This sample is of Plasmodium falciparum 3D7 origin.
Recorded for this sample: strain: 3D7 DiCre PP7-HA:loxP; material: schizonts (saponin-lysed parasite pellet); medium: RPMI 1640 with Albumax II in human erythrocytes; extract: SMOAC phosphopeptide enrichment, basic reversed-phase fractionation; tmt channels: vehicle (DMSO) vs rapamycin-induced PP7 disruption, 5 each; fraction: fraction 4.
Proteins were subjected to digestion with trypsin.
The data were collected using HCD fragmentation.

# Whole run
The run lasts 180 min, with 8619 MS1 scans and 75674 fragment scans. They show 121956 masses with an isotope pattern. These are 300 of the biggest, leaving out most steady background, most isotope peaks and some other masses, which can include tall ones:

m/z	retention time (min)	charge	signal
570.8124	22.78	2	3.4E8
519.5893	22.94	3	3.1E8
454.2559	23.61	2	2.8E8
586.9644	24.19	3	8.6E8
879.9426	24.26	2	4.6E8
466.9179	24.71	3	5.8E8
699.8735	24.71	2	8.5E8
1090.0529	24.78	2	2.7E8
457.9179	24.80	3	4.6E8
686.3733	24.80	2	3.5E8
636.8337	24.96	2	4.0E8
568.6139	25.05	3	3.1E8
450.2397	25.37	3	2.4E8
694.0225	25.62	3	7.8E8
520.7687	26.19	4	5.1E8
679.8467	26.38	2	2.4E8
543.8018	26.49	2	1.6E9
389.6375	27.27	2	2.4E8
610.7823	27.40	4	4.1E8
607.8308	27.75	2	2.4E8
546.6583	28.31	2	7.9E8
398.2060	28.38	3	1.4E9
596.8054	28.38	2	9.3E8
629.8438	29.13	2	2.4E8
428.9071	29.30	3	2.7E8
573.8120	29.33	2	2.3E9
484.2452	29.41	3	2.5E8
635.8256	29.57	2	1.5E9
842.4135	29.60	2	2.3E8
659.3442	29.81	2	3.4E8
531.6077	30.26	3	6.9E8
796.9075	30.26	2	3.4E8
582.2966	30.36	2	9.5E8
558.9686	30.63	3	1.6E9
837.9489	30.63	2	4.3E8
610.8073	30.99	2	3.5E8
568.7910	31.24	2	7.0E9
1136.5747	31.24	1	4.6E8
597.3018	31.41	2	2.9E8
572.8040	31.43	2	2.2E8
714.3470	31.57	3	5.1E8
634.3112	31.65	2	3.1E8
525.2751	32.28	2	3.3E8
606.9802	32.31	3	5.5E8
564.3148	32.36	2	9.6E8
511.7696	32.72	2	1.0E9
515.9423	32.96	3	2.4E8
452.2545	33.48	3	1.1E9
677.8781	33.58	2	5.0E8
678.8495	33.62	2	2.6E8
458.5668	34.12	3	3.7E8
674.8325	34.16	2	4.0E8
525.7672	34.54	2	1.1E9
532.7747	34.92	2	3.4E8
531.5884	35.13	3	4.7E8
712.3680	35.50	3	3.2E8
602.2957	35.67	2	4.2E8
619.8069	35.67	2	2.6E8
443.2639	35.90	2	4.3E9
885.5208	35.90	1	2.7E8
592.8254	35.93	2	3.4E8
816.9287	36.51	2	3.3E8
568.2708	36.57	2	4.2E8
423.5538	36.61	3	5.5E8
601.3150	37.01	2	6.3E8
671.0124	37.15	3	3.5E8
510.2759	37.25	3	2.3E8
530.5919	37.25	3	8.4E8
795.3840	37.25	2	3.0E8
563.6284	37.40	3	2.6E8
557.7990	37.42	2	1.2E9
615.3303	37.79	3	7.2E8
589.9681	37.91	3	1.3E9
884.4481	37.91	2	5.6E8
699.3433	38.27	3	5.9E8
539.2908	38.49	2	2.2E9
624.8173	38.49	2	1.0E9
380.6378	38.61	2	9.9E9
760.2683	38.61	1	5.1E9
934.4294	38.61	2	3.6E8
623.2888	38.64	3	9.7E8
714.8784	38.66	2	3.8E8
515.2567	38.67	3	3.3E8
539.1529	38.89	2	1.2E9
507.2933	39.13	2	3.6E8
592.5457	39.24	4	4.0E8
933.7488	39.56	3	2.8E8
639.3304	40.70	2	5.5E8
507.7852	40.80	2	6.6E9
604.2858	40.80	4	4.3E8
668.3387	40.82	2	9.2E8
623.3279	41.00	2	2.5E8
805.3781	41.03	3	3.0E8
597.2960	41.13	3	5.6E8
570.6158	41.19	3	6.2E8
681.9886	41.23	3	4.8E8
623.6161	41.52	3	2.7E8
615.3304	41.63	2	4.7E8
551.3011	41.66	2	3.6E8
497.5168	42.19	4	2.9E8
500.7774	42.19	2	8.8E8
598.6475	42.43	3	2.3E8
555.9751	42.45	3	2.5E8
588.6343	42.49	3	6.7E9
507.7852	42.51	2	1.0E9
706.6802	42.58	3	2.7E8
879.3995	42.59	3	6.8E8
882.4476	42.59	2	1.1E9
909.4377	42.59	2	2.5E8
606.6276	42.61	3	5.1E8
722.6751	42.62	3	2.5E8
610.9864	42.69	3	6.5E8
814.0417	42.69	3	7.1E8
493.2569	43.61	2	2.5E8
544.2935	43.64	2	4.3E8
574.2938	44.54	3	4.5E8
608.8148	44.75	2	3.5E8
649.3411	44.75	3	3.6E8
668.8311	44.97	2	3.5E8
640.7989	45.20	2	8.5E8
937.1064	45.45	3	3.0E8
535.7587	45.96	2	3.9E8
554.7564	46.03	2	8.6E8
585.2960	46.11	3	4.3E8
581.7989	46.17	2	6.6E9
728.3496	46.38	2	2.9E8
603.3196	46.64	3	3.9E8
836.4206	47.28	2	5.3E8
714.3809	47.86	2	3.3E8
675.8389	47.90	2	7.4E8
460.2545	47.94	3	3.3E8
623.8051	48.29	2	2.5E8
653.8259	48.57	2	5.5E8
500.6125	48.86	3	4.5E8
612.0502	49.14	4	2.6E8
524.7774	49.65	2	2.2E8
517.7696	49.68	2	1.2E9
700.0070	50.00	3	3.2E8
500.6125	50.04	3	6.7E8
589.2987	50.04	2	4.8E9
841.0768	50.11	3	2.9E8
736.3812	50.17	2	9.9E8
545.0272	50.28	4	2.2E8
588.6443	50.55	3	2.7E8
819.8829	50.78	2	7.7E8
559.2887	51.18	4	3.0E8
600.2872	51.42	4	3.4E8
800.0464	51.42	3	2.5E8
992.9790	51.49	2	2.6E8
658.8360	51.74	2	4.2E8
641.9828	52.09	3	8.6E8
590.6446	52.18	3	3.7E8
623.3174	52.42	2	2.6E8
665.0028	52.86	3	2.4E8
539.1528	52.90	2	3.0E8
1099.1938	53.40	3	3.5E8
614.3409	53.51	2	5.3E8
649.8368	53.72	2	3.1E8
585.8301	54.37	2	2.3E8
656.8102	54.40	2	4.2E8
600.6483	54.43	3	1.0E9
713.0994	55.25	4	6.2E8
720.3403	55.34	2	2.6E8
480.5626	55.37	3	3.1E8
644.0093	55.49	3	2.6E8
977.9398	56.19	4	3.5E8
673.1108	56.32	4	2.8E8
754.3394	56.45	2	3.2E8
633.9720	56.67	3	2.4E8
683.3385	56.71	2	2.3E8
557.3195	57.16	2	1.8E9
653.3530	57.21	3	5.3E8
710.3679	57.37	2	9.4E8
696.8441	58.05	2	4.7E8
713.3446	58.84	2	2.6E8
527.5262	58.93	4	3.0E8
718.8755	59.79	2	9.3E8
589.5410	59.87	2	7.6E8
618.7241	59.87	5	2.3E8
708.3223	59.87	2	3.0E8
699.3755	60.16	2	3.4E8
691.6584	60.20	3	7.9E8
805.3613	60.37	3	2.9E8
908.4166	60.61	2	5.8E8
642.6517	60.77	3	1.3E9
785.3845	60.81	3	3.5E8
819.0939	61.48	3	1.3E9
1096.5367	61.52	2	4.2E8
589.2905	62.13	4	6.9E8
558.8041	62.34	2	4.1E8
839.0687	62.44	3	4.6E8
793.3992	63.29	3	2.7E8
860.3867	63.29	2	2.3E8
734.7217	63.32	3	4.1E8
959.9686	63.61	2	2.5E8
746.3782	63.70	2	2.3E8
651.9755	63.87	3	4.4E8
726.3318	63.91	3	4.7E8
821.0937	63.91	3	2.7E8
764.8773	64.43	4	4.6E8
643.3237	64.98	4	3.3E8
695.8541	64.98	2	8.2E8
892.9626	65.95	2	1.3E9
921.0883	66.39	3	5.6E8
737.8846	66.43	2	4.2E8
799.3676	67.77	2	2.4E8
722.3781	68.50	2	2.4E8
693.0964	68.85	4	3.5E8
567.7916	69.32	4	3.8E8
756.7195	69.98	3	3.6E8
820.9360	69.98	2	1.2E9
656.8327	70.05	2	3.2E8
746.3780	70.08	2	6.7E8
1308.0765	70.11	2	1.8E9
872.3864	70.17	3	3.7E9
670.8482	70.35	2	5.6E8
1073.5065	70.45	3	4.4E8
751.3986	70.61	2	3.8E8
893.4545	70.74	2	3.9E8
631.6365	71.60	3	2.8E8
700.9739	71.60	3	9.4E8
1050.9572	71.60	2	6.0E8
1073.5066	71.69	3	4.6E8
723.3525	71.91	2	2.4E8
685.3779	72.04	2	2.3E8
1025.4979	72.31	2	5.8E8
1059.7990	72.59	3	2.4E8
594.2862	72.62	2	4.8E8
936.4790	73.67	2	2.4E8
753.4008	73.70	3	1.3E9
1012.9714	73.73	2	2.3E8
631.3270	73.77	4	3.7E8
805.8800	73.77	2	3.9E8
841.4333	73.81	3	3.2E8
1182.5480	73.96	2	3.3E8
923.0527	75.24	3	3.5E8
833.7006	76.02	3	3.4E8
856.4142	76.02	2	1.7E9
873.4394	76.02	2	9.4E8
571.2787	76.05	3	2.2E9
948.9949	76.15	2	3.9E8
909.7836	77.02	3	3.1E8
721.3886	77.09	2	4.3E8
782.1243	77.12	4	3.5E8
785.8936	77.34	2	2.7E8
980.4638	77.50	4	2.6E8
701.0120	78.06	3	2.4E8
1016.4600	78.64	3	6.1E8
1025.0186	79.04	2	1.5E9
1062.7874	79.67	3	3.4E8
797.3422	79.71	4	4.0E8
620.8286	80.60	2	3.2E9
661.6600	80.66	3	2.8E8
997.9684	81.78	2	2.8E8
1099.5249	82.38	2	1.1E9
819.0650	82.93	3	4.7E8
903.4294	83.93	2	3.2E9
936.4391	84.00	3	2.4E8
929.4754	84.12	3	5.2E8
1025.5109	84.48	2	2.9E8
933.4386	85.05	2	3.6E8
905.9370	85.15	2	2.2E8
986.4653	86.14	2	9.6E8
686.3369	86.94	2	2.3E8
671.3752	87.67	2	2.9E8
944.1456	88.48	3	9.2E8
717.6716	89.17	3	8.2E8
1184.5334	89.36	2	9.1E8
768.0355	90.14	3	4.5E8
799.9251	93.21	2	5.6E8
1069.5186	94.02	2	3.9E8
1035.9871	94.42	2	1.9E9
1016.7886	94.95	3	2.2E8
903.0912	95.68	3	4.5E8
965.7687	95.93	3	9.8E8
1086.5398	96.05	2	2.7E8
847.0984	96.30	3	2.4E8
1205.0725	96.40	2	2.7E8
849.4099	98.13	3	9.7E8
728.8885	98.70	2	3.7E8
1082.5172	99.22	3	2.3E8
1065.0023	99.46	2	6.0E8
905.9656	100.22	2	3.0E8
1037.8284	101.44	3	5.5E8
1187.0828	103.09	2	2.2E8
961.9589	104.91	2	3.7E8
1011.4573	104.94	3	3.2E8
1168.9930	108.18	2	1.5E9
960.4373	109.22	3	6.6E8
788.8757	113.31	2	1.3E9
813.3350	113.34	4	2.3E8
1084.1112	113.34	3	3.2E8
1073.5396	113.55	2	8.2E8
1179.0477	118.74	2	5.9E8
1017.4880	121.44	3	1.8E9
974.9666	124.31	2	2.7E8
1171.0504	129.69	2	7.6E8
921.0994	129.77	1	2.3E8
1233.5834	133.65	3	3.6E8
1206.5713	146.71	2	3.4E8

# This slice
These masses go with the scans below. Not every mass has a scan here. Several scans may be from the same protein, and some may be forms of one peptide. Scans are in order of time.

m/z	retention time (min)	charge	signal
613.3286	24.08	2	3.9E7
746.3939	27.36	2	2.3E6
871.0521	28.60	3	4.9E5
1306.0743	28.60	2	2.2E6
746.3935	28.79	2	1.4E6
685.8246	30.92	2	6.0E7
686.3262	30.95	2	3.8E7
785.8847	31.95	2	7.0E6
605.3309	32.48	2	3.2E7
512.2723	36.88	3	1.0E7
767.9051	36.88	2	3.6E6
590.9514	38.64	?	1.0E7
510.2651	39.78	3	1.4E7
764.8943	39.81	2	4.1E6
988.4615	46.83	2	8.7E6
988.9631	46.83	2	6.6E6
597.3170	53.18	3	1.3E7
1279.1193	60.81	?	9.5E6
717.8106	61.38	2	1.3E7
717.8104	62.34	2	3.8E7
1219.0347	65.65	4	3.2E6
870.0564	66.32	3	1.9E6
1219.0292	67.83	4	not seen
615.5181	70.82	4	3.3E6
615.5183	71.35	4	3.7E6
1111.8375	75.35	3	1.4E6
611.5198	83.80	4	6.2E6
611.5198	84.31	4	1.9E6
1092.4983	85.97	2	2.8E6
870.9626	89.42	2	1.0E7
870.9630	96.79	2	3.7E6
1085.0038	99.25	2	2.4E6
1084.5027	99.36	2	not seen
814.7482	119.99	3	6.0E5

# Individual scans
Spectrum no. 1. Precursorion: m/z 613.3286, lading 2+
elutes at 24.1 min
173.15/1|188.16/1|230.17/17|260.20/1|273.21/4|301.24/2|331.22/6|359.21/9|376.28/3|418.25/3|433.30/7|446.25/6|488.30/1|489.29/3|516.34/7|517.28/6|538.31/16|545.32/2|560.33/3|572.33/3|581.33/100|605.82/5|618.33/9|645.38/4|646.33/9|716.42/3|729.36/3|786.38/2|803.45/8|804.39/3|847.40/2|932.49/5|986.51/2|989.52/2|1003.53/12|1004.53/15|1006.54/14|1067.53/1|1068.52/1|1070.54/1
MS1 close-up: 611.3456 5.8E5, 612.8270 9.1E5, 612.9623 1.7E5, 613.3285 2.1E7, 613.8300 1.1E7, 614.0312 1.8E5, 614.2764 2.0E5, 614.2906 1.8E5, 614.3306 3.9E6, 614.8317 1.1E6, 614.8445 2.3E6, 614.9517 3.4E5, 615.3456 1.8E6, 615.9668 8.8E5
Top hit: (tmt)-ESAEM(ox)GK(tmt) [very high]
Source protein: Elongation factor 1-alpha (PF3D7_1357000, Q8I0P6)
Assignments:
581.33: p-CH4SO^2+
230.17: tag ion
646.33: b4
618.33: a4
359.21: b1
803.45: y6-CH4SO
433.30: y2
516.34: y3-CH4SO
331.22: a1
517.28: b3
446.25: b2
645.38: y4-CH4SO
716.42: y5-CH4SO
729.36: b5-CH4SO
489.29: a3
418.25: a2
376.28: y1
786.38: b6-CH4SO

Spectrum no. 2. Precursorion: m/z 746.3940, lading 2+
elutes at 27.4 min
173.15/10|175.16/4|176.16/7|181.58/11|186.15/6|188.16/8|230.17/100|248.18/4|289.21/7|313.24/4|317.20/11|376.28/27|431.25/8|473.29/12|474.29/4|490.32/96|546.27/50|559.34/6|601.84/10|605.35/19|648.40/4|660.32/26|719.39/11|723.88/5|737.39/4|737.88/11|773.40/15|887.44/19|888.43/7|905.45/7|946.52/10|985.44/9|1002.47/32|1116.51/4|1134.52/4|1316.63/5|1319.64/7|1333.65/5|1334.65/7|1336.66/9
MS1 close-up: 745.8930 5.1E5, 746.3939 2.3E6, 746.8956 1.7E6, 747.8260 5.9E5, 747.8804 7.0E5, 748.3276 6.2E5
Top hit: (tmt)-SNDNLNN(deam)NK(tmt) [very high]
Source protein: Erythrocyte membrane-associated antigen (PF3D7_0703500, Q8IC35)
Assignments:
230.17: tag ion
490.32: y2
546.27: b3
1002.47: b7
376.28: y1
660.32: b4
605.35: y3
887.44: b6
773.40: b5
473.29: y2-NH3
317.20: b1
737.88: p-NH3^2+
719.39: y4
946.52: y6
985.44: b7-NH3
431.25: b2
289.21: a1
1116.51: b8
737.39: p-H2O^2+

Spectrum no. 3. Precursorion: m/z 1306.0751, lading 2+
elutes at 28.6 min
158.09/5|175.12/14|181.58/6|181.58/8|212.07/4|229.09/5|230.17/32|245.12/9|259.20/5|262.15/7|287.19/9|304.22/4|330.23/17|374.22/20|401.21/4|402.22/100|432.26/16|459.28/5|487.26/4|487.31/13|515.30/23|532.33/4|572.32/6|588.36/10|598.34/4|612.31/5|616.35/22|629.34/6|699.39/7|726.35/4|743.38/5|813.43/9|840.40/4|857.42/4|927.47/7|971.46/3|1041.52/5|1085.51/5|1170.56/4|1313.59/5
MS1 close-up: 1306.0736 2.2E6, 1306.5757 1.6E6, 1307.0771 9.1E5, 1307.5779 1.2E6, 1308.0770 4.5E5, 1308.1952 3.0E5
Top hit: (tmt)-GDITM(ox)NNNENNNNNNNM(ox)GISR [high]
Source protein: Erythrocyte membrane-associated antigen (PF3D7_0703500, Q8IC35)
Assignments:
402.22: b2
230.17: tag ion
515.30: b3
616.35: b4
374.22: a2
432.26: y4
175.12: y1
487.31: a3
588.36: a4
813.43: b6-CH4SO
245.12: y2-NH3
287.19: b1
699.39: b5-CH4SO
262.15: y2
927.47: b7-CH4SO
629.34: y6-CH4SO
229.09: internal NN
259.20: a1
1313.59: y12-CH4SO
1041.52: b8-CH4SO
743.38: y7-CH4SO
158.09: y1-NH3
1085.51: y10-CH4SO
598.34: b4-H2O
857.42: y8-CH4SO
1170.56: b9-CH4SO
971.46: y9-CH4SO

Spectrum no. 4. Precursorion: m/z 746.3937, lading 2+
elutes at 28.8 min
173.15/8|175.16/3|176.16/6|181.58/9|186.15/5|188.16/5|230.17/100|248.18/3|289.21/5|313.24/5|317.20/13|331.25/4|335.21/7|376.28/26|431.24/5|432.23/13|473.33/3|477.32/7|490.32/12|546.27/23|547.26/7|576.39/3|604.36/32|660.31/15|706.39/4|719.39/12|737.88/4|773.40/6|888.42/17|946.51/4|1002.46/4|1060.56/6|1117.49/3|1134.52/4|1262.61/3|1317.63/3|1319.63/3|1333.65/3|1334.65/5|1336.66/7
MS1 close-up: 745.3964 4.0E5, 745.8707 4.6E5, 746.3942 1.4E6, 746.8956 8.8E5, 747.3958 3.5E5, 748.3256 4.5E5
The same precursor as scan 2. A modification may sit on another residue here, which would move the fragments between the two sites. Recurring here: scan 2's b3, b4, b5, b7, y1, y2, y4 and y6.
Top hit: (tmt)-SNDNLN(deam)NNK(tmt) [very high]
Source protein: Erythrocyte membrane-associated antigen (PF3D7_0703500, Q8IC35)
Assignments:
230.17: tag ion
604.36: y3
376.28: y1
546.27: b3
888.42: b6
660.31: b4
317.20: b1
719.39: y4
490.32: y2
773.40: b5
289.21: a1
431.24: b2
737.88: p-NH3^2+
946.51: y6
1002.46: b7

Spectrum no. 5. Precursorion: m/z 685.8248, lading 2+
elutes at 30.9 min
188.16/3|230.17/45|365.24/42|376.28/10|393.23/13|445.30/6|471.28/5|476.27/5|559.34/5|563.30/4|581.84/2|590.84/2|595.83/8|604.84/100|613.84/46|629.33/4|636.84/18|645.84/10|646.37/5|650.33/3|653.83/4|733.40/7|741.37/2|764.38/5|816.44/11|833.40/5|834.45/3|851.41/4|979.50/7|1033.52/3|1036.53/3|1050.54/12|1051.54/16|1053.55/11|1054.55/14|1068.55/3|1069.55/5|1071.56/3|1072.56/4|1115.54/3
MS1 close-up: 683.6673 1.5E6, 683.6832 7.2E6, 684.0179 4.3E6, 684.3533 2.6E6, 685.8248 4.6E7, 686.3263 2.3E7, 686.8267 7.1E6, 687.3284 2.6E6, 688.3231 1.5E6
Top hit: (tmt)-YM(ox)SSNS(ph)K(tmt) [high]; alternatively (tmt)-YM(ox)SS(ph)NSK(tmt) [very low]
The site of the modification is ambiguous.
Source protein: Erythrocyte membrane-associated antigen (PF3D7_0703500, Q8IC35)
Assignments for the leading candidate:
230.17: tag ion
365.24: a1
636.84: p-H3PO4^2+
393.23: b1
376.28: y1
733.40: y5-H3PO4
445.30: y2-H3PO4
646.37: y4-H3PO4
476.27: b2-CH4SO
764.38: b5-CH4SO
559.34: y3-H3PO4
653.83: p-CH4SO^2+
563.30: b3-CH4SO
650.33: b4-CH4SO

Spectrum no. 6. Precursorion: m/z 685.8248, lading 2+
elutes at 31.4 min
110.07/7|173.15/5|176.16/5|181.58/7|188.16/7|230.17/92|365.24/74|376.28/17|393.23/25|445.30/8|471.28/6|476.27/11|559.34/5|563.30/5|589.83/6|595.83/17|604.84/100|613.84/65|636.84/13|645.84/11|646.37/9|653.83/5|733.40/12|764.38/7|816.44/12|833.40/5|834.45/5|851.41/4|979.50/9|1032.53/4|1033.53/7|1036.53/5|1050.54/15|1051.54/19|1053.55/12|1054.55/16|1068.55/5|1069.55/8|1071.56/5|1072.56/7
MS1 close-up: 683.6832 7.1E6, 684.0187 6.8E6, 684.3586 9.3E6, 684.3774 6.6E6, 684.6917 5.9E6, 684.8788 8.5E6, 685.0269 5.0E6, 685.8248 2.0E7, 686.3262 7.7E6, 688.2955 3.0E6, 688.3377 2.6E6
Top hit: (tmt)-YM(ox)SSNS(ph)K(tmt) [high]
Source protein: Erythrocyte membrane-associated antigen (PF3D7_0703500, Q8IC35)
Assignments:
230.17: tag ion
365.24: a1
393.23: b1
376.28: y1
636.84: p-H3PO4^2+
733.40: y5-H3PO4
476.27: b2-CH4SO
646.37: y4-H3PO4
445.30: y2-H3PO4
764.38: b5-CH4SO
653.83: p-CH4SO^2+
563.30: b3-CH4SO
559.34: y3-H3PO4

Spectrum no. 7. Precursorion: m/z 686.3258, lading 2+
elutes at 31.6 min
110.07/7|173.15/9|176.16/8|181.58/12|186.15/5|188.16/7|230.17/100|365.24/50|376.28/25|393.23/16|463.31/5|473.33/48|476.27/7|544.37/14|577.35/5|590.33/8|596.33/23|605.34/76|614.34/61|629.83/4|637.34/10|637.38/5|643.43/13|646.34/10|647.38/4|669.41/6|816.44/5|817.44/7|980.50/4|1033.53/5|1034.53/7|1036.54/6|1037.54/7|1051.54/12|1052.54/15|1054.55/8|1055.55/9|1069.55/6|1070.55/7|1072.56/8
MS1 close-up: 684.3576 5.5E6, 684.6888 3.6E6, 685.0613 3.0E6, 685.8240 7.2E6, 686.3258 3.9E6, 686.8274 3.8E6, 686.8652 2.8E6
Top hit: (tmt)-YM(ox)S(ph)SNSK(tmt) selected as M+1 [very low]; alternatively (tmt)-YM(ox)SS(ph)NSK(tmt) selected as M+1 [very low]
The site of the modification is ambiguous.
Source protein: Erythrocyte membrane-associated antigen (PF3D7_0703500, Q8IC35), if the peptide is right
Assignments for the leading candidate:
230.17: tag ion
365.24: a1
376.28: y1
393.23: b1
476.27: b2-CH4SO
577.35: y3
463.31: y2

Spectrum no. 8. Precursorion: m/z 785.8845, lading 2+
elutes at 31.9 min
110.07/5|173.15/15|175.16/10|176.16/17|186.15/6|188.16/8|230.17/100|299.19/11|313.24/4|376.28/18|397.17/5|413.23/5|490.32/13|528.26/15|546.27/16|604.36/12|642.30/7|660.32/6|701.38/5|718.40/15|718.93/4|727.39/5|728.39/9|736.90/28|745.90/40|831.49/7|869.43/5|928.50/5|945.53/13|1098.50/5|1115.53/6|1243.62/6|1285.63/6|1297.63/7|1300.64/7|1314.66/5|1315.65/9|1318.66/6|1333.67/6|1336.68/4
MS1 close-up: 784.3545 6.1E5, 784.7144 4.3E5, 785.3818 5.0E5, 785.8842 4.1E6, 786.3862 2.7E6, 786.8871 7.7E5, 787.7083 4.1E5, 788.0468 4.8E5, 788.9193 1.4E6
Compared with scan 4, the neutral mass is about 78.98 Da heavier. Recurring here: scan 4's y1, y2 and y3.
Top hit: (tmt)-S(ph)NDNLNNNK(tmt) [very high]
Source protein: Erythrocyte membrane-associated antigen (PF3D7_0703500, Q8IC35)
Assignments:
230.17: tag ion
736.90: p-H3PO4^2+
376.28: y1
718.40: y4
528.26: b3-H3PO4
490.32: y2
945.53: y6
604.36: y3
831.49: y5
642.30: b4-H3PO4
701.38: y4-NH3
869.43: b6-H3PO4
413.23: b2-H3PO4
397.17: b1
928.50: y6-NH3

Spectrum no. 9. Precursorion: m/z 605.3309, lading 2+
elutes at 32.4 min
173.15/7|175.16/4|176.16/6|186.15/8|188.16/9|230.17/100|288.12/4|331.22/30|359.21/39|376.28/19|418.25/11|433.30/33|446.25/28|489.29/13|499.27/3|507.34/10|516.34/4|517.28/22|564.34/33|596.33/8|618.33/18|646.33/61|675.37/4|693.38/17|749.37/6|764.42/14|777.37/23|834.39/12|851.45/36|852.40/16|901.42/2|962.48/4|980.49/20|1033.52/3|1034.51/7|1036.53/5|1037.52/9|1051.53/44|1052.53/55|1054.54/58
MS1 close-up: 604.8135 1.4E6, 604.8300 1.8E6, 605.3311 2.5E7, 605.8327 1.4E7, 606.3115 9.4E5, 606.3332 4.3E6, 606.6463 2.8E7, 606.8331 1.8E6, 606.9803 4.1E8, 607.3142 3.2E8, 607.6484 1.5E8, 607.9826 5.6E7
Compared with scan 1, this peptide measures about 16.00 Da lighter. Shared peaks include that scan's b1, b2, b3, b4, y1 and y2.
Top hit: (tmt)-ESAEMGK(tmt) [very high]
Source protein: Elongation factor 1-alpha (PF3D7_1357000, Q8I0P6)
Assignments:
230.17: tag ion
646.33: b4
359.21: b1
851.45: y6
433.30: y2
564.34: y3
331.22: a1
446.25: b2
777.37: b5
517.28: b3
376.28: y1
618.33: a4
693.38: y4
764.42: y5
489.29: a3
834.39: b6
418.25: a2
596.33: p-H2O^2+
749.37: a5
675.37: y4-H2O
288.12: internal SAE
499.27: b3-H2O

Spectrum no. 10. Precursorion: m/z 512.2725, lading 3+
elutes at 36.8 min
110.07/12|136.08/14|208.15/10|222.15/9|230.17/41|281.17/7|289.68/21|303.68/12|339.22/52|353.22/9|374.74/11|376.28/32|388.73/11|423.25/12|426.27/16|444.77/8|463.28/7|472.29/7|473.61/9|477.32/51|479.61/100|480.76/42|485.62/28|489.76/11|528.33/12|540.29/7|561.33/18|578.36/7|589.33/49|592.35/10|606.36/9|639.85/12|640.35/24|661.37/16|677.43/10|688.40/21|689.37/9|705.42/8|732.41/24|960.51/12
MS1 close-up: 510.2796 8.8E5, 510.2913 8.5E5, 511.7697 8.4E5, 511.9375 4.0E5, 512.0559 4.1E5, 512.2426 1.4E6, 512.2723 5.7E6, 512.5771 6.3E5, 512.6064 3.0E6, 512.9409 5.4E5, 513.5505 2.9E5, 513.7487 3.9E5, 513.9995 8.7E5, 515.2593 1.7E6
Top hit: (tmt)-RGYVAS(ph)DTK(tmt) [very high]
Source protein: Elongation factor 1-alpha (PF3D7_1357000, Q8I0P6)
Assignments:
479.61: p-H3PO4^3+
477.32: y2
589.33: b3-NH3
480.76: b7-H3PO4^2+
230.17: tag ion
376.28: y1
732.41: y5-H3PO4
688.40: b4-NH3
426.27: b2-NH3
661.37: y4-H3PO4
136.08: immonium Y
960.51: b7-H3PO4
303.68: b3^2+
423.25: b6-H3PO4^2+
388.73: b5^2+
592.35: y3
677.43: a4
353.22: b4^2+
222.15: b2^2+
606.36: b3
705.42: b4
578.36: a3

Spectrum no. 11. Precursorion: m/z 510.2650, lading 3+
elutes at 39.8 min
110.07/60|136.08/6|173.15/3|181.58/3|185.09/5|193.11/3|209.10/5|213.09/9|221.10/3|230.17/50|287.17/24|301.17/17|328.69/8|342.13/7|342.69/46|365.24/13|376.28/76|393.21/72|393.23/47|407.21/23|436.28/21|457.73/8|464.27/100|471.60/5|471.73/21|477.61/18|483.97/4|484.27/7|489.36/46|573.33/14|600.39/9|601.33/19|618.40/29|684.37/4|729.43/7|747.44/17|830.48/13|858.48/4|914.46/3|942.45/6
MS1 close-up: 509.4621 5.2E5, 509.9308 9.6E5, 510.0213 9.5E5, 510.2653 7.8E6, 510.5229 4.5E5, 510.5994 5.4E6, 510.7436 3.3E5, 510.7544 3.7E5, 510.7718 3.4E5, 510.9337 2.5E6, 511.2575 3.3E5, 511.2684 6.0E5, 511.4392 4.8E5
Top hit: (tmt)-YAHT(ph)EEIK(tmt) [very high]
Source protein: GTPase-activating protein, putative (PF3D7_0904000, Q8I3A9)
Assignments:
464.27: b2
376.28: y1
110.07: immonium H
230.17: tag ion
393.23: b1
342.69: b4-H3PO4^2+
489.36: y2
618.40: y3
407.21: b5-H3PO4^2+
471.73: b6-H3PO4^2+
436.28: a2
601.33: b3
477.61: p-H3PO4^3+
301.17: b3^2+
747.44: y4
573.33: a3
365.24: a1
830.48: y5-H3PO4
600.39: y3-H2O
729.43: y4-H2O
484.27: y6-H3PO4^2+
942.45: b6-H3PO4
136.08: immonium Y
209.10: internal AH
684.37: b4-H3PO4

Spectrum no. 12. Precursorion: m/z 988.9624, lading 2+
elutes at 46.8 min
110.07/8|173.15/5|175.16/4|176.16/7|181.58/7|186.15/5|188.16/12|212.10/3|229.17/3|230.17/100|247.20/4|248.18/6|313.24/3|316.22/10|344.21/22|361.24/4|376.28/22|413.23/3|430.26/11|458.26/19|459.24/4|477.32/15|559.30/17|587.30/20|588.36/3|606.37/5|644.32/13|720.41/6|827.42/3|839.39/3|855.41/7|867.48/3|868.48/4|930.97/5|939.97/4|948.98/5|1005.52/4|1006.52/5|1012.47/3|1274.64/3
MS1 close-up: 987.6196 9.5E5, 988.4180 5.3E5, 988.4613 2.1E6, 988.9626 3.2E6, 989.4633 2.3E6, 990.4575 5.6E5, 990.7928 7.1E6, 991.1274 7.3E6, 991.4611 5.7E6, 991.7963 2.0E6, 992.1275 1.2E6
Top hit: (tmt)-NNEGPNSS(ph)FNETK(tmt) selected as M+1 [low]; alternatively (tmt)-NNEGPNS(ph)SFNETK(tmt) selected as M+1 [low]
The site of the modification is ambiguous.
Source protein: Erythrocyte membrane-associated antigen (PF3D7_0703500, Q8IC35)
Assignments for the leading candidate:
230.17: tag ion
344.21: b1
376.28: y1
587.30: b3
458.26: b2
559.30: a3
477.32: y2
644.32: b4
430.26: a2
316.22: a1
855.41: b6
720.41: y4
606.37: y3
868.48: y5 isotope
212.10: internal PN
588.36: y3-H2O
827.42: a6
867.48: y5

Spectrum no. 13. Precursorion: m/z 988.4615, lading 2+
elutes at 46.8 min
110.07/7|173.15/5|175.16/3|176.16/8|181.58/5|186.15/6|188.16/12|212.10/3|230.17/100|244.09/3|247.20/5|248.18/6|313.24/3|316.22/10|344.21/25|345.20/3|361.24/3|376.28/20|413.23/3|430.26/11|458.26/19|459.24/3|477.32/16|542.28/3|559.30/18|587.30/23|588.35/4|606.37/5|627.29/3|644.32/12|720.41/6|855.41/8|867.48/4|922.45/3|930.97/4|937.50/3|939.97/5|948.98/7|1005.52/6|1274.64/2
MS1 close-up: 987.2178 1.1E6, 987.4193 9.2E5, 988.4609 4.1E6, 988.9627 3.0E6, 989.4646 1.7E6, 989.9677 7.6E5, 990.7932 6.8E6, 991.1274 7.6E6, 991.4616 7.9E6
Top hit: (tmt)-NNEGPNSS(ph)FNETK(tmt) [low]; alternatively (tmt)-NNEGPNS(ph)SFNETK(tmt) [low]
The site of the modification is ambiguous.
Source protein: Erythrocyte membrane-associated antigen (PF3D7_0703500, Q8IC35)
Assignments for the leading candidate:
230.17: tag ion
344.21: b1
587.30: b3
376.28: y1
458.26: b2
559.30: a3
477.32: y2
644.32: b4
430.26: a2
316.22: a1
855.41: b6
720.41: y4
606.37: y3
588.35: y3-H2O
867.48: y5
244.09: internal NE
212.10: internal PN
627.29: b4-NH3

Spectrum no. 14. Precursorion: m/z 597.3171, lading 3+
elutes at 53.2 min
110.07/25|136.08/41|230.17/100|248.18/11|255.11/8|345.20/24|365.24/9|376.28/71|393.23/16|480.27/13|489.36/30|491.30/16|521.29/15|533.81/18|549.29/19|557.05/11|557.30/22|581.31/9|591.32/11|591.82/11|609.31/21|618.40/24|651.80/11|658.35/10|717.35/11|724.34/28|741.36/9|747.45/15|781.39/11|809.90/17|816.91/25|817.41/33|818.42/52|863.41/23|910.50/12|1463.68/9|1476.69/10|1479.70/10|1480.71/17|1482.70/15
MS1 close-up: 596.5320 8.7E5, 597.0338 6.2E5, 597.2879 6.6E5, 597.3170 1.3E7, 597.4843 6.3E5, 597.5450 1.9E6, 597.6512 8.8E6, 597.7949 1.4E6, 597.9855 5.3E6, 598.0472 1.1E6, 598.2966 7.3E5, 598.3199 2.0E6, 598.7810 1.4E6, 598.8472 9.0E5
Top hit: (tmt)-YSEDRYEEIK(tmt) [very high]
Source protein: Elongation factor 1-alpha (PF3D7_1357000, Q8I0P6)
Assignments:
230.17: tag ion
376.28: y1
136.08: immonium Y
489.36: y2
724.34: b4
618.40: y3
863.41: b5-NH3
609.31: b3
533.81: y6^2+
393.23: b1
747.45: y4
480.27: b2
910.50: y5
591.82: y7^2+ isotope
591.32: y7^2+
581.31: a3
365.24: a1

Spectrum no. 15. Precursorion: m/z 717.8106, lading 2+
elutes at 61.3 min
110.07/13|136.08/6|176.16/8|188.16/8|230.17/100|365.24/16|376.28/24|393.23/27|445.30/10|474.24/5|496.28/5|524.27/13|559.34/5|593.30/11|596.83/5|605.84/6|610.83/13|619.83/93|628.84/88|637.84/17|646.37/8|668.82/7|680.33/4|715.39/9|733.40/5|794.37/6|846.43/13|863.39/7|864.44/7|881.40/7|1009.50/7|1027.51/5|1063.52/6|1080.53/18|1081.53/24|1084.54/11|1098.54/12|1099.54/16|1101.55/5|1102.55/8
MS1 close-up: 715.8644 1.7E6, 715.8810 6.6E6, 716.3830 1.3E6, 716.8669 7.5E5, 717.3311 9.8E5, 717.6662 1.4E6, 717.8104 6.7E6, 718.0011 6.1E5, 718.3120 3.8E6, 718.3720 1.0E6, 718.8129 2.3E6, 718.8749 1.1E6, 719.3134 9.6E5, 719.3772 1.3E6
Top hit: (tmt)-YMS(ph)SNS(ph)K(tmt) [high]
Source protein: Erythrocyte membrane-associated antigen (PF3D7_0703500, Q8IC35)
Assignments:
230.17: tag ion
393.23: b1
376.28: y1
365.24: a1
524.27: b2
593.30: b3-H3PO4
445.30: y2-H3PO4
646.37: y4-H3PO4
668.82: p-H3PO4^2+
794.37: b5-H3PO4
136.08: immonium Y
496.28: a2
559.34: y3-H3PO4
680.33: b4-H3PO4

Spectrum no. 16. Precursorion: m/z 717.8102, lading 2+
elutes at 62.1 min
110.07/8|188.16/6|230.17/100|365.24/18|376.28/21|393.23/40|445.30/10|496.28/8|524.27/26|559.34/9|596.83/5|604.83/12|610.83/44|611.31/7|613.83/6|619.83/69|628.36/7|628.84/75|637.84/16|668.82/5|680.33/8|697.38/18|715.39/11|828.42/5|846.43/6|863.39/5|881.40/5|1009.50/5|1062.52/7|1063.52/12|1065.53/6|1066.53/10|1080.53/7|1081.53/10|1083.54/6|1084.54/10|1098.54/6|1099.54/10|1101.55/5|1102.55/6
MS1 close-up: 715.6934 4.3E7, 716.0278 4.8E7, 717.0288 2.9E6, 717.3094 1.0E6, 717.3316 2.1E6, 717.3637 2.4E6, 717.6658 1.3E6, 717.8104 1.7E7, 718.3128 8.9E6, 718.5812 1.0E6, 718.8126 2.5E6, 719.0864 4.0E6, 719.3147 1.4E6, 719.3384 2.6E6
The same precursor as scan 15. A modification may sit on another residue here, which would move the fragments between the two sites. Recurring here: scan 15's b1, b2 and y1.
Top hit: (tmt)-YMSS(ph)NS(ph)K(tmt) [high]
Source protein: Erythrocyte membrane-associated antigen (PF3D7_0703500, Q8IC35)
Assignments:
230.17: tag ion
393.23: b1
524.27: b2
376.28: y1
365.24: a1
445.30: y2-H3PO4
559.34: y3-H3PO4
496.28: a2
680.33: b4-H3PO4
611.31: b3
668.82: p-H3PO4^2+

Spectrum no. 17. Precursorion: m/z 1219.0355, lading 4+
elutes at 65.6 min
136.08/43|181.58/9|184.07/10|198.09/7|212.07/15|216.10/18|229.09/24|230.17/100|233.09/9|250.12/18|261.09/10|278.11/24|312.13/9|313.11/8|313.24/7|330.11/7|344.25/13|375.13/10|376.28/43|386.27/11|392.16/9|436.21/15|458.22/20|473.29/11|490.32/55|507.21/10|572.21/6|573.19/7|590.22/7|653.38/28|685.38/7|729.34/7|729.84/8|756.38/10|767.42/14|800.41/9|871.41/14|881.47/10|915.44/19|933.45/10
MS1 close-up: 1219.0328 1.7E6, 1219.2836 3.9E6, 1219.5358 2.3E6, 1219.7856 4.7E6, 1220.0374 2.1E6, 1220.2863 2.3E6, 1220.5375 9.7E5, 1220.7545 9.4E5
Top hit: (tmt)-RETS(ph)DDISNNNINYNNTNYNNTNYNNTNYNNNNYNK(tmt) [low]; alternatively (tmt)-RET(ph)SDDISNNNINYNNTNYNNTNYNNTNYNNNNYNK(tmt) [very low]
The site of the modification is ambiguous.
Source protein: Erythrocyte membrane-associated antigen (PF3D7_0703500, Q8IC35)
Assignments for the leading candidate:
230.17: tag ion
490.32: y2
376.28: y1
136.08: immonium Y
653.38: y3
229.09: internal NN
278.11: internal NY
458.22: b6-H3PO4^2+
915.44: b6-H3PO4
250.12: internal NY-CO
216.10: internal NT
767.42: y4
473.29: y2-NH3
386.27: b1
507.21: b6^2+
881.47: y5
800.41: b5-H3PO4
392.16: internal NYN
729.84: b11-H3PO4^2+ isotope
685.38: b4-H3PO4
729.34: b11-H3PO4^2+
198.09: internal NT-H2O

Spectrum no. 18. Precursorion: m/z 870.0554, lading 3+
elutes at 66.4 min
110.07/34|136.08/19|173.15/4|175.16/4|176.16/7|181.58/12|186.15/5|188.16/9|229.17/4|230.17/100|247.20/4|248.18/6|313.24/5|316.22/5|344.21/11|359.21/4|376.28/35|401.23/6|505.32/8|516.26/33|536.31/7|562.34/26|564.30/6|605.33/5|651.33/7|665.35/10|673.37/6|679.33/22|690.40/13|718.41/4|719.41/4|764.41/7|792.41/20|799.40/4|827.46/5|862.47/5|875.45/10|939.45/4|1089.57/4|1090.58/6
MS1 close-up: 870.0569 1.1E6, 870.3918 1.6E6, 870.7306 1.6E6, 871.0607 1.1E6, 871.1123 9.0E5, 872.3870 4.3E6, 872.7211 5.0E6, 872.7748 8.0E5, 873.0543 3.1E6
Top hit: (tmt)-NGYTPVLDC(cam)HTS(ph)HIS(ph)C(cam)K(tmt) selected as M+1 [low]; alternatively (tmt)-NGYTPVLDC(cam)HT(ph)SHIS(ph)C(cam)K(tmt) selected as M+1 [very low]
The site of the modification is ambiguous.
Source protein: Elongation factor 1-alpha (PF3D7_1357000, Q8I0P6), if the peptide is right
Assignments for the leading candidate:
230.17: tag ion
376.28: y1
110.07: immonium H
136.08: immonium Y
344.21: b1
665.35: b4
536.31: y2
564.30: b3
401.23: b2
1090.58: b8 isotope
605.33: y3-H3PO4
316.22: a1
719.41: y4-H3PO4 isotope
718.41: y4-H3PO4
1089.57: b8

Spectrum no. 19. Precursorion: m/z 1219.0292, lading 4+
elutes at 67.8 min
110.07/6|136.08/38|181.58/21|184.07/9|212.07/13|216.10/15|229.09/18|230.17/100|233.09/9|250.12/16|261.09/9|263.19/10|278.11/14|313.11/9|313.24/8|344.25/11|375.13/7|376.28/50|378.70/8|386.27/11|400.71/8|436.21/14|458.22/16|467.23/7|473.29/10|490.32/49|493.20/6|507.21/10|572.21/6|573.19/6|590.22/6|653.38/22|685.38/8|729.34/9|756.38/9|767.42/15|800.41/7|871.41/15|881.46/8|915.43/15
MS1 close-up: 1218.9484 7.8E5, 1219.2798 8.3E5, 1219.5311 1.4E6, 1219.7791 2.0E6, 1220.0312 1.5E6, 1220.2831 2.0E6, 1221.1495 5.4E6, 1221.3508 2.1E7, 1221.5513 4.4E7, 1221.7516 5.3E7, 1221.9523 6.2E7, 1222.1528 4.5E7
Top hit: (tmt)-RETS(ph)DDISNNNINYNNTNYNNTNYNNTNYNNNNYNK(tmt) [low]; alternatively (tmt)-RET(ph)SDDISNNNINYNNTNYNNTNYNNTNYNNNNYNK(tmt) [very low]
The site of the modification is ambiguous.
Source protein: Erythrocyte membrane-associated antigen (PF3D7_0703500, Q8IC35)
Assignments for the leading candidate:
230.17: tag ion
376.28: y1
490.32: y2
136.08: immonium Y
653.38: y3
229.09: internal NN
250.12: internal NY-CO
458.22: b6-H3PO4^2+
767.42: y4
915.43: b6-H3PO4
216.10: internal NT
278.11: internal NY
386.27: b1
473.29: y2-NH3
507.21: b6^2+
729.34: b11-H3PO4^2+
685.38: b4-H3PO4
881.46: y5
400.71: b5-H3PO4^2+
800.41: b5-H3PO4
493.20: internal YNNT

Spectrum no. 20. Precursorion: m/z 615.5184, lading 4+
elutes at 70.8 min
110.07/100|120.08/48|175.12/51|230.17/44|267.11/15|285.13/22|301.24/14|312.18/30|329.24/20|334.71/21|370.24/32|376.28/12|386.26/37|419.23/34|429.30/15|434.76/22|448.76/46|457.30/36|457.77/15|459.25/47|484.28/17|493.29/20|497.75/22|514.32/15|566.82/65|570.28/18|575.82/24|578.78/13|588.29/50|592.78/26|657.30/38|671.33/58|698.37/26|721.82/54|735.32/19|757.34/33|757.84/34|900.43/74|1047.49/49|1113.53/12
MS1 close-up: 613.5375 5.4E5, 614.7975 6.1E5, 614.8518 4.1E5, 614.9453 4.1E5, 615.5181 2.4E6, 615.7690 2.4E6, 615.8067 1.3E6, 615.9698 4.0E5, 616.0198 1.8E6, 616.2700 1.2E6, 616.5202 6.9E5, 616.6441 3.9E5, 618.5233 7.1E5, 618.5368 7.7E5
Top hit: (tmt)-VGAGS(ph)DSDFHEEAIM(ox)EFHR [low]; alternatively (tmt)-VGAGSDS(ph)DFHEEAIM(ox)EFHR [low]
The site of the modification is ambiguous.
Source protein: Erythrocyte membrane-associated antigen (PF3D7_0703500, Q8IC35)
Assignments for the leading candidate:
110.07: immonium H
900.43: b8-H3PO4
671.33: y5-CH4SO
721.82: b12-H3PO4^2+
175.12: y1
588.29: y4
1047.49: b9-H3PO4
120.08: immonium F
459.25: y3
230.17: tag ion
657.30: b11-H3PO4^2+
386.26: b2
457.30: b3
757.84: b13-H3PO4^2+ isotope
757.34: b13-H3PO4^2+
312.18: y2
698.37: b6-H3PO4
592.78: b10-H3PO4^2+
285.13: internal FH
329.24: b1
735.32: y5
570.28: y4-H2O
429.30: a3
514.32: b4
267.11: internal HE
301.24: a1
1113.53: y9-CH4SO

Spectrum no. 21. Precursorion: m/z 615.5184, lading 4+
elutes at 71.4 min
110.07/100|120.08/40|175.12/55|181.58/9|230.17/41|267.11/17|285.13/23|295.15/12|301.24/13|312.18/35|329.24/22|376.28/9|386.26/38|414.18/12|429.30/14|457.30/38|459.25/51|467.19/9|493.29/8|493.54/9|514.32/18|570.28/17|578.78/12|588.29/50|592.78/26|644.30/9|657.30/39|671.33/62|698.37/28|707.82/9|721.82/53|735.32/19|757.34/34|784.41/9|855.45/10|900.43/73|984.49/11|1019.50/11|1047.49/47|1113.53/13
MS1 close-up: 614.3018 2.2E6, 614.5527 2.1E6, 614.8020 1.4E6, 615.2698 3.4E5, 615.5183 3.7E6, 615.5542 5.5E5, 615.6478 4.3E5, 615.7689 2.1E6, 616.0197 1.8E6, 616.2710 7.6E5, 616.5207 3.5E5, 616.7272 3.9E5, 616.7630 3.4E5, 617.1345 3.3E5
Top hit: (tmt)-VGAGS(ph)DSDFHEEAIM(ox)EFHR [low]; alternatively (tmt)-VGAGSDS(ph)DFHEEAIM(ox)EFHR [low]
The site of the modification is ambiguous.
Source protein: Erythrocyte membrane-associated antigen (PF3D7_0703500, Q8IC35)
Assignments for the leading candidate:
110.07: immonium H
900.43: b8-H3PO4
671.33: y5-CH4SO
175.12: y1
721.82: b12-H3PO4^2+
459.25: y3
588.29: y4
1047.49: b9-H3PO4
230.17: tag ion
120.08: immonium F
657.30: b11-H3PO4^2+
457.30: b3
386.26: b2
312.18: y2
757.34: b13-H3PO4^2+
698.37: b6-H3PO4
592.78: b10-H3PO4^2+
285.13: internal FH
329.24: b1
735.32: y5
514.32: b4
267.11: internal HE
570.28: y4-H2O
429.30: a3
301.24: a1
1113.53: y9-CH4SO
414.18: internal FHE
295.15: y2-NH3
984.49: y8-CH4SO
855.45: y7-CH4SO
467.19: internal HEEA
784.41: y6-CH4SO

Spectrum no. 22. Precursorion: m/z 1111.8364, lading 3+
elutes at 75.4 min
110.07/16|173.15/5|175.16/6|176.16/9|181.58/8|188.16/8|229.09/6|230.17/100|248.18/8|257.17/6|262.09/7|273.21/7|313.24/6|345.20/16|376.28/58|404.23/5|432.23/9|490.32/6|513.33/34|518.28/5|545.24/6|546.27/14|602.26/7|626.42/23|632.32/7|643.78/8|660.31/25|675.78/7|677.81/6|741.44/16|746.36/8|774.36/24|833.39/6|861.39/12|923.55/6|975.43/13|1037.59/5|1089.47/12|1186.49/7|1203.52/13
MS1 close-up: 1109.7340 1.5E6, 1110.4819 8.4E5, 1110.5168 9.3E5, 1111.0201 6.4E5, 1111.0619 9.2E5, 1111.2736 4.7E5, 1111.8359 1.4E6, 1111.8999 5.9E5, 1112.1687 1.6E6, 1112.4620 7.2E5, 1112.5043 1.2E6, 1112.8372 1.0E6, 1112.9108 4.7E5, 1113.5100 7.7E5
Top hit: (tmt)-DSNNNSNNNM(ox)IIM(ox)TNEMNS(ph)IDLHK(tmt) [very high]
Source protein: Erythrocyte membrane-associated antigen (PF3D7_0703500, Q8IC35)
Assignments:
230.17: tag ion
376.28: y1
513.33: y2
660.31: b4
774.36: b5
626.42: y3
110.07: immonium H
741.44: y4
345.20: b1
546.27: b3
1203.52: b9
975.43: b7
1089.47: b8
861.39: b6
432.23: b2
746.36: a5
262.09: internal NM(ox)
1186.49: b9-NH3
632.32: a4
257.17: y2^2+
923.55: y6-H3PO4
229.09: internal NN
833.39: a6
518.28: a3
1037.59: y7-H3PO4
404.23: a2

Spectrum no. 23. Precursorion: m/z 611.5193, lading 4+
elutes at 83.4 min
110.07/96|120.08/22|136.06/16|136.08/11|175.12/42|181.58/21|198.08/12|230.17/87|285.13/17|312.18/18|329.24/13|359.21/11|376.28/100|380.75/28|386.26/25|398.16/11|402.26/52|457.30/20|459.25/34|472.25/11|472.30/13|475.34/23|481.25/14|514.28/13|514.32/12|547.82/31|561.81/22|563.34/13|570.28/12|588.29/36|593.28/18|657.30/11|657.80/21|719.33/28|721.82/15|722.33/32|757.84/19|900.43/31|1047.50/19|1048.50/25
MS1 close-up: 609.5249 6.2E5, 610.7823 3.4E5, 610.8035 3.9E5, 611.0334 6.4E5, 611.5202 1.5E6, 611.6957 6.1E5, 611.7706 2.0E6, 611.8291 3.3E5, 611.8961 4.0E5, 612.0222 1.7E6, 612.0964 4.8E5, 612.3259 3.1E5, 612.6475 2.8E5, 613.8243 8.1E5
Top hit: (tmt)-VGAGSDS(ph)DFHEEAIMEFHR [low]; alternatively (tmt)-VGAGS(ph)DSDFHEEAIMEFHR [low]
The site of the modification is ambiguous.
Source protein: Erythrocyte membrane-associated antigen (PF3D7_0703500, Q8IC35)
Assignments for the leading candidate:
110.07: immonium H
230.17: tag ion
175.12: y1
588.29: y4
459.25: y3
900.43: b8-H3PO4
719.33: y5
1048.50: b9-H3PO4 isotope
386.26: b2
120.08: immonium F
457.30: b3
1047.50: b9-H3PO4
312.18: y2
285.13: internal FH
721.82: b12-H3PO4^2+
329.24: b1
570.28: y4-H2O
514.32: b4
657.30: b11-H3PO4^2+

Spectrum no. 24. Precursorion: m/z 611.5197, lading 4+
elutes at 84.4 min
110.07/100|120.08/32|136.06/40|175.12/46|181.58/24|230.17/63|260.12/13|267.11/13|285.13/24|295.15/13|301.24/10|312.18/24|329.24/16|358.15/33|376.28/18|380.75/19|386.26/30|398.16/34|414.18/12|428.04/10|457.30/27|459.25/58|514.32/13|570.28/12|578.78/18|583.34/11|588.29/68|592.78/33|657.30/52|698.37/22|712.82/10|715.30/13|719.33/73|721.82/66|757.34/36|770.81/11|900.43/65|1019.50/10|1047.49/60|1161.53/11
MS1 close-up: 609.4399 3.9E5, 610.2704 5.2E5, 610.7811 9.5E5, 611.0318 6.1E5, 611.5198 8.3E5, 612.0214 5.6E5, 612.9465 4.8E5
Top hit: (tmt)-VGAGS(ph)DSDFHEEAIMEFHR [low]; alternatively (tmt)-VGAGSDS(ph)DFHEEAIMEFHR [low]
The site of the modification is ambiguous.
Source protein: Erythrocyte membrane-associated antigen (PF3D7_0703500, Q8IC35)
Assignments for the leading candidate:
110.07: immonium H
719.33: y5
588.29: y4
721.82: b12-H3PO4^2+
900.43: b8-H3PO4
230.17: tag ion
1047.49: b9-H3PO4
459.25: y3
657.30: b11-H3PO4^2+
175.12: y1
757.34: b13-H3PO4^2+
592.78: b10-H3PO4^2+
120.08: immonium F
386.26: b2
457.30: b3
312.18: y2
285.13: internal FH
698.37: b6-H3PO4
329.24: b1
267.11: internal HE
514.32: b4
295.15: y2-NH3
570.28: y4-H2O
414.18: internal FHE
1161.53: y9
583.34: b5-H3PO4
770.81: b12^2+
301.24: a1

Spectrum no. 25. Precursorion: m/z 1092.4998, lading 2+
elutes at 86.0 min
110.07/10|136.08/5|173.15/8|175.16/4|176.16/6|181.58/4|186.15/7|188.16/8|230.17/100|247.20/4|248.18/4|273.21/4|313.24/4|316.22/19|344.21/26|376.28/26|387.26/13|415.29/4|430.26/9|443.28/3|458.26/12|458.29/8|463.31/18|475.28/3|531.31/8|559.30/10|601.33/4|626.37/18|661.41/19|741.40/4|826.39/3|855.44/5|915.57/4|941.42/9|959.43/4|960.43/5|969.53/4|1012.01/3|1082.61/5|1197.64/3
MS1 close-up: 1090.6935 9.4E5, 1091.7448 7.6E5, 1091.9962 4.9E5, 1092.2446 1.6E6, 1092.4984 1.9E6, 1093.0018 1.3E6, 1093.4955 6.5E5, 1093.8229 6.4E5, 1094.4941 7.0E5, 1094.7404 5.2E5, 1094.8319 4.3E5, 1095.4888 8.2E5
Top hit: (tmt)-NNTM(ox)S(ph)DDILNDYSK(tmt) [very high]
Source protein: Erythrocyte membrane-associated antigen (PF3D7_0703500, Q8IC35)
Assignments:
230.17: tag ion
344.21: b1
376.28: y1
316.22: a1
463.31: y2
626.37: y3
458.26: b2
559.30: b3
430.26: a2
531.31: a3
855.44: y5
136.08: immonium Y
741.40: y4

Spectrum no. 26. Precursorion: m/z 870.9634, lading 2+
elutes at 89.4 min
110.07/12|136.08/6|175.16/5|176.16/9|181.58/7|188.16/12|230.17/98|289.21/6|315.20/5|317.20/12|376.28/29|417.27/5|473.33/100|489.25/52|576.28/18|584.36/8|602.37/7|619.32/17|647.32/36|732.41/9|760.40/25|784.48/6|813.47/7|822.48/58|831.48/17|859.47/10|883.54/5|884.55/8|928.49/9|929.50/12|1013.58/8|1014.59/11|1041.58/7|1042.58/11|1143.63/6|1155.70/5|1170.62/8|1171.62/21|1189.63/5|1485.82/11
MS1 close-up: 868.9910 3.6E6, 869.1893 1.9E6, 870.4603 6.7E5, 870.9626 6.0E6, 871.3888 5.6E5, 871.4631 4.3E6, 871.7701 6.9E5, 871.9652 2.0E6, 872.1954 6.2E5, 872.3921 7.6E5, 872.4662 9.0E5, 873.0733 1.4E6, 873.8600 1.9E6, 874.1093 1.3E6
Top hit: (tmt)-SGDSALVS(ph)LEPK(tmt) [very high]
Source protein: Elongation factor 1-alpha (PF3D7_1357000, Q8I0P6)
Assignments:
473.33: y2
230.17: tag ion
489.25: b3
647.32: b5
376.28: y1
760.40: b6
576.28: b4
831.48: a7
619.32: a5
317.20: b1
859.47: b7
732.41: a6
928.49: b8-H3PO4
584.36: y3-H2O
1170.62: b10-H3PO4
1041.58: b9-H3PO4
602.37: y3
784.48: y5-H3PO4
289.21: a1
883.54: y6-H3PO4

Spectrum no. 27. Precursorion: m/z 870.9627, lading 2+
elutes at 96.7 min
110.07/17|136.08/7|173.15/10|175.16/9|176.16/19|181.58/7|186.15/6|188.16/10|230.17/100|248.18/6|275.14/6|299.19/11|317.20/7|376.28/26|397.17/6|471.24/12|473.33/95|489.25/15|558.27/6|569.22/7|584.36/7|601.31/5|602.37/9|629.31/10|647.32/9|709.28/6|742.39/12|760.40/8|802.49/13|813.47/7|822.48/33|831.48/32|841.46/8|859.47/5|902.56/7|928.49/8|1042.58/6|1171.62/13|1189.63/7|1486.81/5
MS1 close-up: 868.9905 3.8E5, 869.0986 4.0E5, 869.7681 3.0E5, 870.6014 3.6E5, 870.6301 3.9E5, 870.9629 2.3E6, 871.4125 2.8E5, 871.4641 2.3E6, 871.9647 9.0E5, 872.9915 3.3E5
The same precursor as scan 26, but 7 min later. A modification may sit on another residue here, which would move the fragments between the two sites. Shared peaks include that scan's y1, y2 and y3.
Top hit: (tmt)-S(ph)GDSALVSLEPK(tmt) [high]
Source protein: Elongation factor 1-alpha (PF3D7_1357000, Q8I0P6)
Assignments:
230.17: tag ion
473.33: y2
376.28: y1
802.49: y5
471.24: b3-H3PO4
742.39: b6-H3PO4
629.31: b5-H3PO4
602.37: y3
841.46: b7-H3PO4
928.49: b8-H3PO4
584.36: y3-H2O
569.22: b3
558.27: b4-H3PO4
397.17: b1
709.28: b5-H2O

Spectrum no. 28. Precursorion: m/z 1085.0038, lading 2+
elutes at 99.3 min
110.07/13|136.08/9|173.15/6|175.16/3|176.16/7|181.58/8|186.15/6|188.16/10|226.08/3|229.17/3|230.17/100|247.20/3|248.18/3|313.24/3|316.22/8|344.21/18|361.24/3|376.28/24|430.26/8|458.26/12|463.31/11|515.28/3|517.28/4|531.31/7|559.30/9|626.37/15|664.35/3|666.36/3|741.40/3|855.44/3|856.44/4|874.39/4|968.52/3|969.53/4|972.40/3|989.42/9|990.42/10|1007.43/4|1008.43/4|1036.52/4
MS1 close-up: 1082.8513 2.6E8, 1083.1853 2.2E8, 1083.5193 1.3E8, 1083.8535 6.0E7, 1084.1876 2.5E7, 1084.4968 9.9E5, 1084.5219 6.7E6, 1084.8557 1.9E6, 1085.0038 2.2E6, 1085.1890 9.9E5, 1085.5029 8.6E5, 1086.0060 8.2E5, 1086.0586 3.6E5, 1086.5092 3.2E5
Top hit: (tmt)-NNTMS(ph)DDILNDYSK(tmt) selected as M+1 [very high]
Source protein: Erythrocyte membrane-associated antigen (PF3D7_0703500, Q8IC35)
Assignments:
230.17: tag ion
376.28: y1
344.21: b1
626.37: y3
458.26: b2
463.31: y2
990.42: b7-H3PO4 isotope
136.08: immonium Y
989.42: b7-H3PO4
559.30: b3
430.26: a2
316.22: a1
531.31: a3
856.44: y5 isotope
874.39: b6-H3PO4
969.53: y6 isotope
741.40: y4
855.44: y5
968.52: y6

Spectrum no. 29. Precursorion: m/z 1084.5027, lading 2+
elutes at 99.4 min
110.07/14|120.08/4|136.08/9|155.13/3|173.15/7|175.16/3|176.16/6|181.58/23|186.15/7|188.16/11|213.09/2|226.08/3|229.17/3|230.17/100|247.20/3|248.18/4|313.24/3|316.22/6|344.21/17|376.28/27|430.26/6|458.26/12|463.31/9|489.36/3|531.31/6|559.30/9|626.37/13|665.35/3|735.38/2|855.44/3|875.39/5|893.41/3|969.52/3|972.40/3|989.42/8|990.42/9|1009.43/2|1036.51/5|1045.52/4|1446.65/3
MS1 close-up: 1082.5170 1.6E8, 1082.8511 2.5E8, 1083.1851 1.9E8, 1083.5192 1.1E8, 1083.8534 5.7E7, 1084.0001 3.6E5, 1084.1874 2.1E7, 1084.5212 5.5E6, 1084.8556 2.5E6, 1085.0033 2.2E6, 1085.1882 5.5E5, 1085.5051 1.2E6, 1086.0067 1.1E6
Compared with scan 25, this peptide measures about 15.99 Da lighter. Shared peaks include that scan's b1, b2, b3, y1, y2, y3 and y5.
Top hit: (tmt)-NNTMS(ph)DDILNDYSK(tmt) [very high]
Source protein: Erythrocyte membrane-associated antigen (PF3D7_0703500, Q8IC35)
Assignments:
230.17: tag ion
376.28: y1
344.21: b1
626.37: y3
458.26: b2
990.42: b7-H3PO4 isotope
559.30: b3
463.31: y2
136.08: immonium Y
989.42: b7-H3PO4
430.26: a2
531.31: a3
316.22: a1
855.44: y5

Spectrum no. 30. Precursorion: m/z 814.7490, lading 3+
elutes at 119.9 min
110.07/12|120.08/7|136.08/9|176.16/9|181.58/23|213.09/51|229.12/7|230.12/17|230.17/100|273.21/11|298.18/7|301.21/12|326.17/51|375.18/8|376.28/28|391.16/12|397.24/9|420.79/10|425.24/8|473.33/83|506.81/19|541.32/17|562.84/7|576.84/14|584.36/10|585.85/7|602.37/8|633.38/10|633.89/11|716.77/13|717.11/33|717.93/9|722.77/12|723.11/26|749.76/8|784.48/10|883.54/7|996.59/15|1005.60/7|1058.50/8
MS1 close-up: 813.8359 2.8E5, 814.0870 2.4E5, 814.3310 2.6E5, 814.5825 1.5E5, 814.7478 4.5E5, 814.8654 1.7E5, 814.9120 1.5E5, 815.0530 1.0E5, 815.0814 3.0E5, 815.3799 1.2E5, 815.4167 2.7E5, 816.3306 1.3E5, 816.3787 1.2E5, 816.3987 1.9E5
Against scan 26, the neutral mass is about 701.31 Da heavier. The peaks in common include that scan's y1, y2 and y3.
Top hit: (tmt)-AIK(tmt)S(ph)GDS(ph)ALVS(ph)LEPK(tmt) [high]
Source protein: Elongation factor 1-alpha (PF3D7_1357000, Q8I0P6)
Assignments:
230.17: tag ion
473.33: y2
376.28: y1
506.81: b6-H3PO4^2+
301.21: b1
273.21: a1
420.79: b4-H3PO4^2+
584.36: y3-H2O
784.48: y5-H3PO4
602.37: y3
883.54: y6-H3PO4

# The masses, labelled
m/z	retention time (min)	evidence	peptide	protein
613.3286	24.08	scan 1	(tmt)-ESAEM(ox)GK(tmt)	Elongation factor 1-alpha (Q8I0P6)
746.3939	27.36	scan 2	(tmt)-SNDNLNN(deam)NK(tmt)	Erythrocyte membrane-associated antigen (Q8IC35)
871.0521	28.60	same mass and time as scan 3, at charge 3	(tmt)-GDITM(ox)NNNENNNNNNNM(ox)GISR	Erythrocyte membrane-associated antigen (Q8IC35)
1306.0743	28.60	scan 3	(tmt)-GDITM(ox)NNNENNNNNNNM(ox)GISR	Erythrocyte membrane-associated antigen (Q8IC35)
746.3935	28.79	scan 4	(tmt)-SNDNLN(deam)NNK(tmt)	Erythrocyte membrane-associated antigen (Q8IC35)
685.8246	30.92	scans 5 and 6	(tmt)-YM(ox)SSNS(ph)K(tmt)	Erythrocyte membrane-associated antigen (Q8IC35)
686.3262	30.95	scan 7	(tmt)-YM(ox)S(ph)SNSK(tmt) selected as M+1 (only a guess)	Erythrocyte membrane-associated antigen (Q8IC35), if the peptide is right
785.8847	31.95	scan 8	(tmt)-S(ph)NDNLNNNK(tmt)	Erythrocyte membrane-associated antigen (Q8IC35)
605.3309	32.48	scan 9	(tmt)-ESAEMGK(tmt)	Elongation factor 1-alpha (Q8I0P6)
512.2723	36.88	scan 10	(tmt)-RGYVAS(ph)DTK(tmt)	Elongation factor 1-alpha (Q8I0P6)
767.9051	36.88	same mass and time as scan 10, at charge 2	(tmt)-RGYVAS(ph)DTK(tmt)	Elongation factor 1-alpha (Q8I0P6)
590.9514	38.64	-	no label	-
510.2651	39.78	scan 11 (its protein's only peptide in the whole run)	(tmt)-YAHT(ph)EEIK(tmt)	GTPase-activating protein, putative (Q8I3A9) (rests on one peptide)
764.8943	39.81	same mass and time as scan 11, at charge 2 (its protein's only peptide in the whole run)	(tmt)-YAHT(ph)EEIK(tmt)	GTPase-activating protein, putative (Q8I3A9) (rests on one peptide)
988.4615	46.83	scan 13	(tmt)-NNEGPNSS(ph)FNETK(tmt) (site uncertain)	Erythrocyte membrane-associated antigen (Q8IC35)
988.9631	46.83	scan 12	(tmt)-NNEGPNSS(ph)FNETK(tmt) selected as M+1 (site uncertain)	Erythrocyte membrane-associated antigen (Q8IC35)
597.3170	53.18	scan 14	(tmt)-YSEDRYEEIK(tmt)	Elongation factor 1-alpha (Q8I0P6)
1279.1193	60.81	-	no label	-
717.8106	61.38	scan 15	(tmt)-YMS(ph)SNS(ph)K(tmt)	Erythrocyte membrane-associated antigen (Q8IC35)
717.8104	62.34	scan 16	(tmt)-YMSS(ph)NS(ph)K(tmt)	Erythrocyte membrane-associated antigen (Q8IC35)
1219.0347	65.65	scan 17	(tmt)-RETS(ph)DDISNNNINYNNTNYNNTNYNNTNYNNNNYNK(tmt) (site uncertain)	Erythrocyte membrane-associated antigen (Q8IC35)
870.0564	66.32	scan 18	(tmt)-NGYTPVLDC(cam)HTS(ph)HIS(ph)C(cam)K(tmt) selected as M+1 (only a guess)	Elongation factor 1-alpha (Q8I0P6), if the peptide is right
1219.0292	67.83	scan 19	(tmt)-RETS(ph)DDISNNNINYNNTNYNNTNYNNTNYNNNNYNK(tmt) (site uncertain)	Erythrocyte membrane-associated antigen (Q8IC35)
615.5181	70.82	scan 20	(tmt)-VGAGS(ph)DSDFHEEAIM(ox)EFHR (site uncertain)	Erythrocyte membrane-associated antigen (Q8IC35)
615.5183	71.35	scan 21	(tmt)-VGAGS(ph)DSDFHEEAIM(ox)EFHR (site uncertain)	Erythrocyte membrane-associated antigen (Q8IC35)
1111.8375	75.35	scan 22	(tmt)-DSNNNSNNNM(ox)IIM(ox)TNEMNS(ph)IDLHK(tmt)	Erythrocyte membrane-associated antigen (Q8IC35)
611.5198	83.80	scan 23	(tmt)-VGAGSDS(ph)DFHEEAIMEFHR (site uncertain)	Erythrocyte membrane-associated antigen (Q8IC35)
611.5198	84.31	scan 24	(tmt)-VGAGS(ph)DSDFHEEAIMEFHR (site uncertain)	Erythrocyte membrane-associated antigen (Q8IC35)
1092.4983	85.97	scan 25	(tmt)-NNTM(ox)S(ph)DDILNDYSK(tmt)	Erythrocyte membrane-associated antigen (Q8IC35)
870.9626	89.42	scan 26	(tmt)-SGDSALVS(ph)LEPK(tmt)	Elongation factor 1-alpha (Q8I0P6)
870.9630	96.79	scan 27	(tmt)-S(ph)GDSALVSLEPK(tmt)	Elongation factor 1-alpha (Q8I0P6)
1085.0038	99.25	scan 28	(tmt)-NNTMS(ph)DDILNDYSK(tmt) selected as M+1	Erythrocyte membrane-associated antigen (Q8IC35)
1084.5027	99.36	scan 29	(tmt)-NNTMS(ph)DDILNDYSK(tmt)	Erythrocyte membrane-associated antigen (Q8IC35)
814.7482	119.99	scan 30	(tmt)-AIK(tmt)S(ph)GDS(ph)ALVS(ph)LEPK(tmt)	Elongation factor 1-alpha (Q8I0P6)

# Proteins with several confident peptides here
- Scans 1, 9, 10, 14, 26, 27 and 30: 5 peptides of Elongation factor 1-alpha (PF3D7_1357000, Q8I0P6). These scans cover residues 45-51, 160-169, 308-316 and 379-393 of its 443 residues. Scan 18 may belong here too.
- Scans 2, 3, 4, 5, 6, 8, 12, 13, 15, 16, 17, 19, 20, 21, 22, 23, 24, 25, 28 and 29: 8 peptides of Erythrocyte membrane-associated antigen (PF3D7_0703500, Q8IC35). These scans cover residues 238-250, 469-477, 489-524, 527-550, 696-716, 1010-1016, 1738-1751 and 1867-1885 of its 2299 residues. Scan 7 may belong here too.